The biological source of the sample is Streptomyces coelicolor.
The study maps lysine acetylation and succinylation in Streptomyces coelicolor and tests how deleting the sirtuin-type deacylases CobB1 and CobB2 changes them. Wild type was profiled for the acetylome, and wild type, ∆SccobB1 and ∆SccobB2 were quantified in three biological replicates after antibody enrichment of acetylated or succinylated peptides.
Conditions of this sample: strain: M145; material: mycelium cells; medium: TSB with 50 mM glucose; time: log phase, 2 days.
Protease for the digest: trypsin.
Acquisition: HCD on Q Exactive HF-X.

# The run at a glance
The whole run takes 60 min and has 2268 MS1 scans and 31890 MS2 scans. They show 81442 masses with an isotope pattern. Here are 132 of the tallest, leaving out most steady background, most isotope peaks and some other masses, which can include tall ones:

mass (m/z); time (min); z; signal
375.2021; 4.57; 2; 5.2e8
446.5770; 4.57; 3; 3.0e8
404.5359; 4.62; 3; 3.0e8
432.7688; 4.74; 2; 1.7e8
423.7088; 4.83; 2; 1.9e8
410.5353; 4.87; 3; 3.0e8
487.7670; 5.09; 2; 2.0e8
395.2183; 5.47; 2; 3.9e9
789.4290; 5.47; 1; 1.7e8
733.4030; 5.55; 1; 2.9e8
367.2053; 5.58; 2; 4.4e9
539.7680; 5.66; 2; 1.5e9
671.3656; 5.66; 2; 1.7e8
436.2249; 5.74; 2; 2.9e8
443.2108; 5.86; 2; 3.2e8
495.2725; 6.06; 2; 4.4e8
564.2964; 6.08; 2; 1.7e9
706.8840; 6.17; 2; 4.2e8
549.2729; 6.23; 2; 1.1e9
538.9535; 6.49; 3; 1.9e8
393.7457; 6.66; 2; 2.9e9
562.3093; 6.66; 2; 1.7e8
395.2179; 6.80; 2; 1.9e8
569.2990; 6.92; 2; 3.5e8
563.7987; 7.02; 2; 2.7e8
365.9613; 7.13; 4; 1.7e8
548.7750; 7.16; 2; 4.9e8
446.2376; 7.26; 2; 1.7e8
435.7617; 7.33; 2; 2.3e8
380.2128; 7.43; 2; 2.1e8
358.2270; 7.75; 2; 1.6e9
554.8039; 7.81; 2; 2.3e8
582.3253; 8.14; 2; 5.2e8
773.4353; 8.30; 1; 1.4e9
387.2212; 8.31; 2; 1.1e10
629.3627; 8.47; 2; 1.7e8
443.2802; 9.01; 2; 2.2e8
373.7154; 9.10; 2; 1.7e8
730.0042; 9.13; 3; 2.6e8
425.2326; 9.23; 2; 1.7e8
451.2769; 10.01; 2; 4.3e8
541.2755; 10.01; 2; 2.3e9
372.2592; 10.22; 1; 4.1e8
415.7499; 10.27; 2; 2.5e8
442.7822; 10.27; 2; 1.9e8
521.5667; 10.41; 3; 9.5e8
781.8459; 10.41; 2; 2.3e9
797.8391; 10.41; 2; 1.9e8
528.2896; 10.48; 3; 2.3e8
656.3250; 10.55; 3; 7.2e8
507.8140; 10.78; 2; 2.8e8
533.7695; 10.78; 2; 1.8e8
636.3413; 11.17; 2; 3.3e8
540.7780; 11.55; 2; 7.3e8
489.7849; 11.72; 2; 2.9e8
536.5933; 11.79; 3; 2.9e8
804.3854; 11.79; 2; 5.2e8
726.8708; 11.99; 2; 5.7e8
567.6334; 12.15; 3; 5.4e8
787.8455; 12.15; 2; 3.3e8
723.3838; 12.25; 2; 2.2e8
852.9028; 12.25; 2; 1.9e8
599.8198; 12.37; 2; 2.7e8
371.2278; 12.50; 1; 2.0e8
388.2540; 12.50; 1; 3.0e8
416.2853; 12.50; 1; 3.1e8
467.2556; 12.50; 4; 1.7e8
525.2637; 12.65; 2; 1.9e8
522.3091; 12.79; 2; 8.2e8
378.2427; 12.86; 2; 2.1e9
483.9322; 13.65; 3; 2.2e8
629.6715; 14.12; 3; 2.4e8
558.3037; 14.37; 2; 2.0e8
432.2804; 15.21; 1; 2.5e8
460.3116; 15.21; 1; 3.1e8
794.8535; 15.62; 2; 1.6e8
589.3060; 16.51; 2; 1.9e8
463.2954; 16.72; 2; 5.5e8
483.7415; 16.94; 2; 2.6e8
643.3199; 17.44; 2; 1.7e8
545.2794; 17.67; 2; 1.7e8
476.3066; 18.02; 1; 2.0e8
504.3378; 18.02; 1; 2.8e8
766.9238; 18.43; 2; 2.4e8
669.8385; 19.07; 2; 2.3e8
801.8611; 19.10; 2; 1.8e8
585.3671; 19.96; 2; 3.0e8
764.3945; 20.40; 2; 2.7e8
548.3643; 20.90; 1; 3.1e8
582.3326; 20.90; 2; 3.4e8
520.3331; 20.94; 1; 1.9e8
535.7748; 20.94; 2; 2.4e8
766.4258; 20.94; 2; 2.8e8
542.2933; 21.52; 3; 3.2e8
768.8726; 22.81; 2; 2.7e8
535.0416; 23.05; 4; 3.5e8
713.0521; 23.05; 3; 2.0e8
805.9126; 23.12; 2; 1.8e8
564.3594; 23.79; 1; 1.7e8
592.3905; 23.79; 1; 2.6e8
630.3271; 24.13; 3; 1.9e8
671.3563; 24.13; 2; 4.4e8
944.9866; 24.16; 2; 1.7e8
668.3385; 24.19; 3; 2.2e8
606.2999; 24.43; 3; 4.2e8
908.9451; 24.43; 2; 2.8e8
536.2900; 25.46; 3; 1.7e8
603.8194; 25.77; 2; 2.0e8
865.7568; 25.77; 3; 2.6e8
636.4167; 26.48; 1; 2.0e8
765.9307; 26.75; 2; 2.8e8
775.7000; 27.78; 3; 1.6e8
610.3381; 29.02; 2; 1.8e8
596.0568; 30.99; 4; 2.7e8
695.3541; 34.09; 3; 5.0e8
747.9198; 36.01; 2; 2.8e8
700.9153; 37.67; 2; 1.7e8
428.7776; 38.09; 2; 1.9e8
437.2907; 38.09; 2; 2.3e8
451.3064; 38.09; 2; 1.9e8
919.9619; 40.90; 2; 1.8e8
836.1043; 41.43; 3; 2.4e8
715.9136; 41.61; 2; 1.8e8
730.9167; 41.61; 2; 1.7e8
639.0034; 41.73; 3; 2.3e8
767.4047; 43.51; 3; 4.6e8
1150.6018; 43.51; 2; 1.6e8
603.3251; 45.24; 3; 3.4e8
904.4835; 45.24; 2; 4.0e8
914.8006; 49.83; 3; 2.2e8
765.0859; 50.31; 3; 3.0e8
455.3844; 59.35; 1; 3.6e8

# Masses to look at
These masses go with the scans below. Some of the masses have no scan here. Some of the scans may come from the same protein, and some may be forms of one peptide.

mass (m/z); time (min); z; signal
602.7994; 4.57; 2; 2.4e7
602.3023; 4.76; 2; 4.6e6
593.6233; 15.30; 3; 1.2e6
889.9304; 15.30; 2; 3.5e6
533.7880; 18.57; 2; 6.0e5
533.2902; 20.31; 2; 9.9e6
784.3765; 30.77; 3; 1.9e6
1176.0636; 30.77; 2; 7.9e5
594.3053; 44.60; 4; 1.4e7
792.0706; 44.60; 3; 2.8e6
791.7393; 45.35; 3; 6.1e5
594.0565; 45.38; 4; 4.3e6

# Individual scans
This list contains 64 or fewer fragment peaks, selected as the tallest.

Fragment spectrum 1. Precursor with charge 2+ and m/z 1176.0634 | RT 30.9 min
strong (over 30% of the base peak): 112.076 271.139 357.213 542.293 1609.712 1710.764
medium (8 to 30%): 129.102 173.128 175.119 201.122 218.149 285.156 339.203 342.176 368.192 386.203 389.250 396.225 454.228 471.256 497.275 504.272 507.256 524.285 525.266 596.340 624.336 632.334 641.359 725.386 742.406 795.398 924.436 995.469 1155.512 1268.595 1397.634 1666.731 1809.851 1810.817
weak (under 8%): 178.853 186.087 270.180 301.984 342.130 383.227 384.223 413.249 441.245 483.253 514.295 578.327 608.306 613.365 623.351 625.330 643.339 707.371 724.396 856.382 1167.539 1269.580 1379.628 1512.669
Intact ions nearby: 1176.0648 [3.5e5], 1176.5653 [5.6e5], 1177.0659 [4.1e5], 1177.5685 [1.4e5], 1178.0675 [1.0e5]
Peak annotations: y1 +R (175.12), y3 +TL (389.25), y4 +D (504.27), y6 +GA (632.33), y7 +Y (795.40), y8 +E (924.44), y9 +A (995.47), y10 +C[+57.0215] (1155.51), y11 +I (1268.60), y12 +E (1397.63), y13 +D (1512.67), y14 +P (1609.71), y15 +T (1710.76), y16 +V (1809.85), b2 +SL (201.12), b3 +K[+27.9949] (357.21), b4 +N (471.26), b5 +A (542.29), b6 +V (641.36), b7 +T (742.41), y12-H2O (1379.63), b3-H2O (339.20), b4-NH3 (454.23), b5-H2O (524.29), b5-NH3 (525.27), b6-H2O (623.35), b6-NH3 (624.34), b7-H2O (724.40), b7-NH3 (725.39), a2 (173.13), a5 (514.30), a6 (613.37), precursor-NH3^2+ (1167.54), internal NA (186.09), internal LK[+27.9949] (270.18), internal K[+27.9949]N (271.14), internal NAV (285.16), internal PDE (342.13), internal K[+27.9949]NA (342.18), internal LK[+27.9949]N (384.22), internal NAVT (386.20), internal K[+27.9949]NAV (441.25)
Best hit: SLK[+27.9949]NAVTPDEIC[+57.0215]AEYGADTLR
Certainty: highly likely

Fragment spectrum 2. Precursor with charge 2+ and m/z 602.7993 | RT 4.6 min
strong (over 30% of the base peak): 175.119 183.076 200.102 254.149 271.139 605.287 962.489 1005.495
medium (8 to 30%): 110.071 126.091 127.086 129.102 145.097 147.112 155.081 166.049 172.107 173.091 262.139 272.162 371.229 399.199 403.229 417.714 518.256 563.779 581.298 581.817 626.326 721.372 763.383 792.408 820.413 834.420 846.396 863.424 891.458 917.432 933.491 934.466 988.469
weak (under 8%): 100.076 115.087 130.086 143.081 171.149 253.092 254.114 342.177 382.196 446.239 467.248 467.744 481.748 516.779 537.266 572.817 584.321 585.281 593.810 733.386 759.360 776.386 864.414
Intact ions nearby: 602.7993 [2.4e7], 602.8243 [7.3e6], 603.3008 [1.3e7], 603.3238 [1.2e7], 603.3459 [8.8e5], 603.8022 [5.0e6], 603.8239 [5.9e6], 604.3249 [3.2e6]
Peak annotations: y1 +R (175.12), y3 +VE (403.23), y4 +D (518.26), y5 +S (605.29), y6 +K[+43.0058] (776.39), y7 +S (863.42), y9 +AA (1005.50), b2 +AQ (200.10), b3 +A (271.14), b4 +A (342.18), y6-NH3 (759.36), y7-NH3 (846.40), y8-NH3 (917.43), y9-NH3 (988.47), b2-NH3 (183.08), b3-NH3 (254.11), a2 (172.11), internal AA-CO (115.09), internal AA (143.08)
Best hit: AQAASK[+43.0058]SDVER
Certainty: highly likely

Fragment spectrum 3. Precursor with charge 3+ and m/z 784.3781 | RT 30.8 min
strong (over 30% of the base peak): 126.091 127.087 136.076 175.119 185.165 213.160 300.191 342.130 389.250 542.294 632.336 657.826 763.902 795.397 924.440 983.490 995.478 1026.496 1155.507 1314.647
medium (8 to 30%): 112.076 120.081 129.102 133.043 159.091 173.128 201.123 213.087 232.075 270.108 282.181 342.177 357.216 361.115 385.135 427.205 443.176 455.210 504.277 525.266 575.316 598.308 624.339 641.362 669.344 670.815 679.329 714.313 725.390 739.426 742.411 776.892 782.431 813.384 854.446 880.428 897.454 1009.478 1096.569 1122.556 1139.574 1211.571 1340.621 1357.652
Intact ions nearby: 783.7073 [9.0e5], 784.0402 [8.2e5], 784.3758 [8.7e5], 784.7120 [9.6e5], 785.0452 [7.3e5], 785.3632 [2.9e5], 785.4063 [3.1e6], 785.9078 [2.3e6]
The same neutral mass as scan 1, in a different charge state and at about the same time. The peaks in common include that scan's y1, y3, y4, y6, y7, y8, y9 and y10.
Peak annotations: y1 +R (175.12), y3 +TL (389.25), y4 +D (504.28), y5 +A (575.32), y6 +G (632.34), y7 +Y (795.40), y8 +E (924.44), y9 +A (995.48), y10 +C[+57.0215] (1155.51), b2 +SL (201.12), b3 +K[+27.9949] (357.22), b5 +NA (542.29), b6 +V (641.36), b7 +T (742.41), b5-NH3 (525.27), b6-NH3 (624.34), a2 (173.13), internal PDE (342.13), internal K[+27.9949]NA (342.18), internal C[+57.0215]AE (361.12), internal TPDE (443.18), internal PDEI (455.21), imm C(cam) (133.04), imm Y (136.08)
Best hit: SLK[+27.9949]NAVTPDEIC[+57.0215]AEYGADTLR
Certainty: highly likely

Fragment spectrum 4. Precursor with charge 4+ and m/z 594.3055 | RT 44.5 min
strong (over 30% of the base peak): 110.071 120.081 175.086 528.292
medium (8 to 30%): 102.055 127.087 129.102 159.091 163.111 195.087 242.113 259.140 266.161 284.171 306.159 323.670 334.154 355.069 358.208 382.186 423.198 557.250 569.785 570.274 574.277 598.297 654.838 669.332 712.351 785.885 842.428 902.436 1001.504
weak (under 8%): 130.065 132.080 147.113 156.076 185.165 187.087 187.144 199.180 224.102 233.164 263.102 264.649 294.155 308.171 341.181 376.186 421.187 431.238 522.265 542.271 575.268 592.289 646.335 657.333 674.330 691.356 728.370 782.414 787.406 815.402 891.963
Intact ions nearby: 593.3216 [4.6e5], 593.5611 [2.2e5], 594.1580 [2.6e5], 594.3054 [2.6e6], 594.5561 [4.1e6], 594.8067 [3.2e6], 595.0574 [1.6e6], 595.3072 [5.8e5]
Peak annotations: y1 +K (147.11), y2 +H (284.17), y3 +F (431.24), y4 +P (528.29), y4^2+ (264.65), y5 +E (657.33), y6 +A (728.37), y7 +S (815.40), y8 +S (902.44), y9 +V (1001.50), y10^2+ +H (569.79), y11^2+ +G (598.30), y12^2+ +L (654.84), y13^2+ +D (712.35), y14^2+ +F (785.89), y15^2+ +L (842.43), y16^2+ +V (891.96), b2 +FW (334.15), b3 +S (421.19), y1-H2O (129.10), y2-H2O (266.16), a2 (306.16), internal GH (195.09), internal FD (263.10), internal GHV (294.16), internal LGH (308.17), internal LFD (376.19), internal PFH (382.19), internal DLGH (423.20), imm E (102.06), imm H (110.07), imm F (120.08), imm W (159.09)
Best hit: FWSK[+42.0106]VLFDLGHVSSAEPFHK at M+1
Certainty: almost certain

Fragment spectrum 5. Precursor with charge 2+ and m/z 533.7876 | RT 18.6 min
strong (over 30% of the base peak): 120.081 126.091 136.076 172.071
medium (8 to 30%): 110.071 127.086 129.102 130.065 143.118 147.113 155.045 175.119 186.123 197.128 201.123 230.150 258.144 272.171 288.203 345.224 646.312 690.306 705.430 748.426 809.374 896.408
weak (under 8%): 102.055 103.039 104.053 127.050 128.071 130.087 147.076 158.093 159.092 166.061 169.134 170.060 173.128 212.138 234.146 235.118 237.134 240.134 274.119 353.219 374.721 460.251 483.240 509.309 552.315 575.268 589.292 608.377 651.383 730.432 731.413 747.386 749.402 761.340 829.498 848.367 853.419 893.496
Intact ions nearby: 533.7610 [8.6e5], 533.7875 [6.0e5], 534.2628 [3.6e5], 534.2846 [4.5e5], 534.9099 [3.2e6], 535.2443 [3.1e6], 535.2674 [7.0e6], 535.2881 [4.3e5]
Peak annotations: y1 +K (147.11), y2 +S (234.15), y4 +FK[+43.0058] (552.32), y5 +V (651.38), y6^2+ +P (374.72), b2 +GN (172.07), y1-H2O (129.10), y1-NH3 (130.09), y6-NH3 (731.41), b2-NH3 (155.05), imm F (120.08)
Best hit: GNFPVFK[+43.0058]SK
Certainty: more likely than not

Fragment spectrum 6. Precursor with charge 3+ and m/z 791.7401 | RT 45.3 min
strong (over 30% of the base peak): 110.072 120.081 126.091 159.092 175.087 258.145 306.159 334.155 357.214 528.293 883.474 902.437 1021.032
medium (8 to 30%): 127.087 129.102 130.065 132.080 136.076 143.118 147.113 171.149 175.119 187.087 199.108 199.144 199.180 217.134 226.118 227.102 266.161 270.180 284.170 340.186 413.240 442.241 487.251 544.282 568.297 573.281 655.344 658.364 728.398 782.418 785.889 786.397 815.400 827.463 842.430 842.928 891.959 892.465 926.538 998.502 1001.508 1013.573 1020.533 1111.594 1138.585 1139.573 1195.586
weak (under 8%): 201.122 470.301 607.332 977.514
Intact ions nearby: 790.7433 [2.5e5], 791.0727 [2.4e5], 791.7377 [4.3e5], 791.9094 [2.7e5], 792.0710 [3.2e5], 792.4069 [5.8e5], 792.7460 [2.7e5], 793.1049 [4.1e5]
Peak annotations: y1 +K (147.11), y2 +H (284.17), y4 +PF (528.29), y7 +SAE (815.40), y8 +S (902.44), y9 +V (1001.51), y11 +GH (1195.59), y14^2+ +FDL (785.89), y15^2+ +L (842.43), y16^2+ +V (891.96), y18^2+ +SK[+42.0106] (1020.53), b2 +FW (334.16), y1-H2O (129.10), y2-H2O (266.16), b4-H2O (573.28), a2 (306.16), internal SK[+42.0106]V (357.21), internal SK[+42.0106]VL (470.30), imm H (110.07), imm F (120.08), imm K(ac)-NH3 (126.09), imm K(ac) (143.12), imm W (159.09), y14^2+ isotope (786.40), y15^2+ isotope (842.93), y16^2+ isotope (892.47), y18^2+ isotope (1021.03)
Best hit: FWSK[+42.0106]VLFDLGHVSSAEPFHK
Certainty: almost certain

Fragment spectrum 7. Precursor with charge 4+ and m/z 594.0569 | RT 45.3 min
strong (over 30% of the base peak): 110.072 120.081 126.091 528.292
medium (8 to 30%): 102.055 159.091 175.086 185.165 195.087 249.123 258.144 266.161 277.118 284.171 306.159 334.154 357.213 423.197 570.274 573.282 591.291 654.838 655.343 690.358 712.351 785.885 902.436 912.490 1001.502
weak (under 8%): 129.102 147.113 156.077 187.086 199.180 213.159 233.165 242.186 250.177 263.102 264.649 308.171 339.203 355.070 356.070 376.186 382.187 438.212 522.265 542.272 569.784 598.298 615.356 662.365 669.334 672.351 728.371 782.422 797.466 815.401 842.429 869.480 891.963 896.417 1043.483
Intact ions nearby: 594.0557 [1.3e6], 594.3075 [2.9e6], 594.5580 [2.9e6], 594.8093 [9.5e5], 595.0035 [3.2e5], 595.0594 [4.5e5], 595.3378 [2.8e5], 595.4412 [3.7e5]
The same neutral mass as scan 6, at another charge and at about the same time. The peaks in common include that scan's y2, y4, y7, y8, y9, y14^2+, y15^2+ and y16^2+.
Peak annotations: y1 +K (147.11), y2 +H (284.17), y4 +PF (528.29), y4^2+ (264.65), y6 +AE (728.37), y7 +S (815.40), y8 +S (902.44), y9 +V (1001.50), y10^2+ +H (569.78), y11^2+ +G (598.30), y12^2+ +L (654.84), y13^2+ +D (712.35), y14^2+ +F (785.89), y15^2+ +L (842.43), y16^2+ +V (891.96), b2 +FW (334.15), b4 +SK[+42.0106] (591.29), b5 +V (690.36), y1-H2O (129.10), y2-H2O (266.16), b4-H2O (573.28), b5-H2O (672.35), a2 (306.16), a5 (662.37), internal VL-CO (185.17), internal GH (195.09), internal VL (213.16), internal SK[+42.0106] (258.14), internal FD (263.10), internal LGH (308.17), internal SK[+42.0106]V-H2O (339.20), internal SK[+42.0106]V (357.21), internal LFD (376.19), internal PFH (382.19), internal DLGH (423.20), imm E (102.06), imm H (110.07), imm F (120.08), imm K(ac)-NH3 (126.09), imm W (159.09), y12^2+ isotope (655.34)
Best hit: FWSK[+42.0106]VLFDLGHVSSAEPFHK
Certainty: almost certain

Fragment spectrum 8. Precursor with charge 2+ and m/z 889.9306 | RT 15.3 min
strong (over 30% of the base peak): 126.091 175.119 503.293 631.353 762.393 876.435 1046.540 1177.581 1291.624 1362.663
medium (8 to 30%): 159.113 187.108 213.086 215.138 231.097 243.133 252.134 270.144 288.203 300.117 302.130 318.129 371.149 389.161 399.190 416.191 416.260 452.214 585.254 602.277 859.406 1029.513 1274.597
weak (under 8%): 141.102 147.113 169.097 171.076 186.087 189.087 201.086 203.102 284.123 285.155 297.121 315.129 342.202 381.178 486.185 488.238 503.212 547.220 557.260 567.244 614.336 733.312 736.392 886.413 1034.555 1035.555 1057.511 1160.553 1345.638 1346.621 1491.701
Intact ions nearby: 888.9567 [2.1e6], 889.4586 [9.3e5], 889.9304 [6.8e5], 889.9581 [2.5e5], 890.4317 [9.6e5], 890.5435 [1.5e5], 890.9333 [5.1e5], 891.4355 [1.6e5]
Peak annotations: y1 +R (175.12), y2 +L (288.20), y3 +Q (416.26), y4 +S (503.29), y5 +Q (631.35), y6 +M (762.39), y7 +N (876.44), y8 +K[+42.0106] (1046.54), y9 +M (1177.58), y10 +N (1291.62), y11 +A (1362.66), y12 +E (1491.70), b2 +VS (187.11), b5 +TEA (488.24), b6 +N (602.28), b7 +M (733.31), b8^2+ +K[+42.0106] (452.21), y7-NH3 (859.41), y8-NH3 (1029.51), y9-NH3 (1160.55), y10-NH3 (1274.60), y11-NH3 (1345.64), b2-H2O (169.10), b3-H2O (270.14), b4-H2O (399.19), b6-NH3 (585.25), a2 (159.11), internal ST-H2O (171.08), internal AN (186.09), internal ST (189.09), internal EA (201.09), internal TE-CO (203.10), internal TE-H2O (213.09), internal TE (231.10), internal K[+42.0106]N (285.16), internal EAN-H2O (297.12), internal STE-H2O (300.12), internal EAN (315.13), internal STE (318.13), imm K(ac)-NH3 (126.09)
Best hit: VSTEANMK[+42.0106]NMQSQLR
Certainty: almost certain

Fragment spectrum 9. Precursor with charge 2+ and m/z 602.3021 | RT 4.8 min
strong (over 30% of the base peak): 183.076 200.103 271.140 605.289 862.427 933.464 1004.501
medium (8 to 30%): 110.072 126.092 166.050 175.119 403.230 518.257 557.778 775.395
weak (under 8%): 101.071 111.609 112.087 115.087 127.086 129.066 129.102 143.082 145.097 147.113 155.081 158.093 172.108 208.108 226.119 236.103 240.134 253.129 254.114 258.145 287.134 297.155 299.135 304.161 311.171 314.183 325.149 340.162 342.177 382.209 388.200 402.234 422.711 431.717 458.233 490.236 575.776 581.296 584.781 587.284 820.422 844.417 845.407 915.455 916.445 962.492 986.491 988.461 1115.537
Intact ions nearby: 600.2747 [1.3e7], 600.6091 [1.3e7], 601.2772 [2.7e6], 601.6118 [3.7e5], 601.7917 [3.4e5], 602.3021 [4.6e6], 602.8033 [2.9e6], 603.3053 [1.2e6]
Relative to scan 2, this peptide measures about 0.99 Da lighter. Recurring here: that scan's b2, b3, b4, y1, y3, y4 and y5. Shifted by that mass: scan 2's y6 to 775.40, y7 to 862.43, y9 to 1004.50.
Peak annotations: y1 +R (175.12), y2 +E (304.16), y3 +V (403.23), y4 +D (518.26), y5 +S (605.29), y6 +K[+42.0106] (775.40), y6^2+ (388.20), y7 +S (862.43), y7^2+ (431.72), y8 +A (933.46), y9 +A (1004.50), b2 +AQ (200.10), b3 +A (271.14), b4 +A (342.18), y1-NH3 (158.09), y2-NH3 (287.13), y5-H2O (587.28), y7-H2O (844.42), y7-NH3 (845.41), y7-H2O^2+ (422.71), y8-H2O (915.46), y8-NH3 (916.45), y8-H2O^2+ (458.23), y9-H2O (986.49), y10-NH3 (1115.54), y10-H2O^2+ (557.78), b2-NH3 (183.08), b3-H2O (253.13), b3-NH3 (254.11), b4-NH3 (325.15), a2 (172.11), a4 (314.18), internal AA-CO (115.09), internal AA (143.08), internal SK[+42.0106]-H2O (240.13), internal SK[+42.0106] (258.15), imm Q (101.07), imm R-NH3 (112.09), imm K(ac)-NH3 (126.09)
Best hit: AQAASK[+42.0106]SDVER
Certainty: almost certain

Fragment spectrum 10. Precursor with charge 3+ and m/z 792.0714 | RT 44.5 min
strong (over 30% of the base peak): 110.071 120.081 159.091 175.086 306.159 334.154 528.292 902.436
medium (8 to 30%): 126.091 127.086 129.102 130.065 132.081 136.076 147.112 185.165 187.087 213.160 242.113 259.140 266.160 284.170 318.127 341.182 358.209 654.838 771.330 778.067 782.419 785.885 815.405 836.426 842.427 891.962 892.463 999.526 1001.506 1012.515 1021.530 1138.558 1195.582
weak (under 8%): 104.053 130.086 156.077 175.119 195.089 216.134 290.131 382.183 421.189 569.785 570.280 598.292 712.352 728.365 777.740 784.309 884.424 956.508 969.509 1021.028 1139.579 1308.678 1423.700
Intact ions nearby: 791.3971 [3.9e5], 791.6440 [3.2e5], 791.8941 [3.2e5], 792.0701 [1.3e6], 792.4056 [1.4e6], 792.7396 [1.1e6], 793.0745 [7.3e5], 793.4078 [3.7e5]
Peak annotations: y1 +K (147.11), y2 +H (284.17), y4 +PF (528.29), y6 +AE (728.37), y7 +S (815.41), y8 +S (902.44), y9 +V (1001.51), y10 +H (1138.56), y10^2+ (569.79), y11 +G (1195.58), y11^2+ (598.29), y12 +L (1308.68), y12^2+ (654.84), y13 +D (1423.70), y13^2+ (712.35), y14^2+ +F (785.89), y15^2+ +L (842.43), y16^2+ +V (891.96), b2 +FW (334.15), b3 +S (421.19), y1-H2O (129.10), y1-NH3 (130.09), y2-H2O (266.16), y8-H2O (884.42), a2 (306.16), internal VL-CO (185.17), internal GH (195.09), internal VL (213.16), imm H (110.07), imm F (120.08), imm K(ac)-NH3 (126.09), imm W (159.09), y16^2+ isotope (892.46)
Best hit: FWSK[+42.0106]VLFDLGHVSSAEPFHK at M+1
Certainty: almost certain

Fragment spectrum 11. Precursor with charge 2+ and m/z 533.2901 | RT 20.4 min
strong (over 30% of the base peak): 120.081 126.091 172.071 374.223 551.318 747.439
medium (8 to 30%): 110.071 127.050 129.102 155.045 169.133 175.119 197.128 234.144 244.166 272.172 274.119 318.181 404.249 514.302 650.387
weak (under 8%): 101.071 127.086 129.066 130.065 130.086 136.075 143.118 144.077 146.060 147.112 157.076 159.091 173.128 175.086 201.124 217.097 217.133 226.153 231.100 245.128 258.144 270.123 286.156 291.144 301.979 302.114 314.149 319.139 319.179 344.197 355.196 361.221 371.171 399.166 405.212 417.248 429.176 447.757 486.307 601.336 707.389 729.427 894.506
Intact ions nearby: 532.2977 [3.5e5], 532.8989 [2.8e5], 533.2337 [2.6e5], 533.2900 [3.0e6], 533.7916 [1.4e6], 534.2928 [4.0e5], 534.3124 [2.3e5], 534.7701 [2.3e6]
Peak annotations: y1 +K (147.11), y2 +S (234.14), y3 +K[+42.0106] (404.25), y4 +F (551.32), y5 +V (650.39), y6 +P (747.44), y6^2+ (374.22), y7 +F (894.51), y7^2+ (447.76), b2 +GN (172.07), b3 +F (319.14), y1-H2O (129.10), y1-NH3 (130.09), y6-H2O (729.43), b2-NH3 (155.05), b3-NH3 (302.11), b4-NH3 (399.17), a2 (144.08), a3 (291.14), internal PV-CO (169.13), internal PV (197.13), internal FP-CO (217.13), internal FP (245.13), internal K[+42.0106]S (258.14), internal FK[+42.0106] (318.18), internal FPV (344.20), internal FK[+42.0106]S (405.21), internal VFK[+42.0106] (417.25), internal PVFK[+42.0106] (514.30), internal PVFK[+42.0106]S (601.34), imm F (120.08), imm K(ac)-NH3 (126.09), imm K(ac) (143.12)
Best hit: GNFPVFK[+42.0106]SK
Certainty: almost certain

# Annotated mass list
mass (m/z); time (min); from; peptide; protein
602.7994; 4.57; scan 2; AQAASK[+43.0058]SDVER; leuS
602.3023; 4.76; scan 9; AQAASK[+42.0106]SDVER; leuS
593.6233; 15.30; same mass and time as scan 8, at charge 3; VSTEANMK[+42.0106]NMQSQLR; leuS
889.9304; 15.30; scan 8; VSTEANMK[+42.0106]NMQSQLR; leuS
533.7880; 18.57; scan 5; GNFPVFK[+43.0058]SK (uncertain); leuS, if the peptide is right
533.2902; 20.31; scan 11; GNFPVFK[+42.0106]SK; leuS
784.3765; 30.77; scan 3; SLK[+27.9949]NAVTPDEIC[+57.0215]AEYGADTLR; leuS
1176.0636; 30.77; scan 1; SLK[+27.9949]NAVTPDEIC[+57.0215]AEYGADTLR; leuS
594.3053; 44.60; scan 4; FWSK[+42.0106]VLFDLGHVSSAEPFHK at M+1; leuS
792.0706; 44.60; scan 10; FWSK[+42.0106]VLFDLGHVSSAEPFHK at M+1; leuS
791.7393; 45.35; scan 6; FWSK[+42.0106]VLFDLGHVSSAEPFHK; leuS
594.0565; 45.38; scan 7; FWSK[+42.0106]VLFDLGHVSSAEPFHK; leuS

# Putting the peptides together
- Scans 1, 2, 3, 4, 6, 7, 8, 9, 10 and 11: 5 peptides of Leucine--tRNA ligase (leuS, Q9RDL5). These scans cover residues 129-143, 259-267, 377-387, 670-689 and 738-758 of its 966 residues. Scan 5 may belong here too.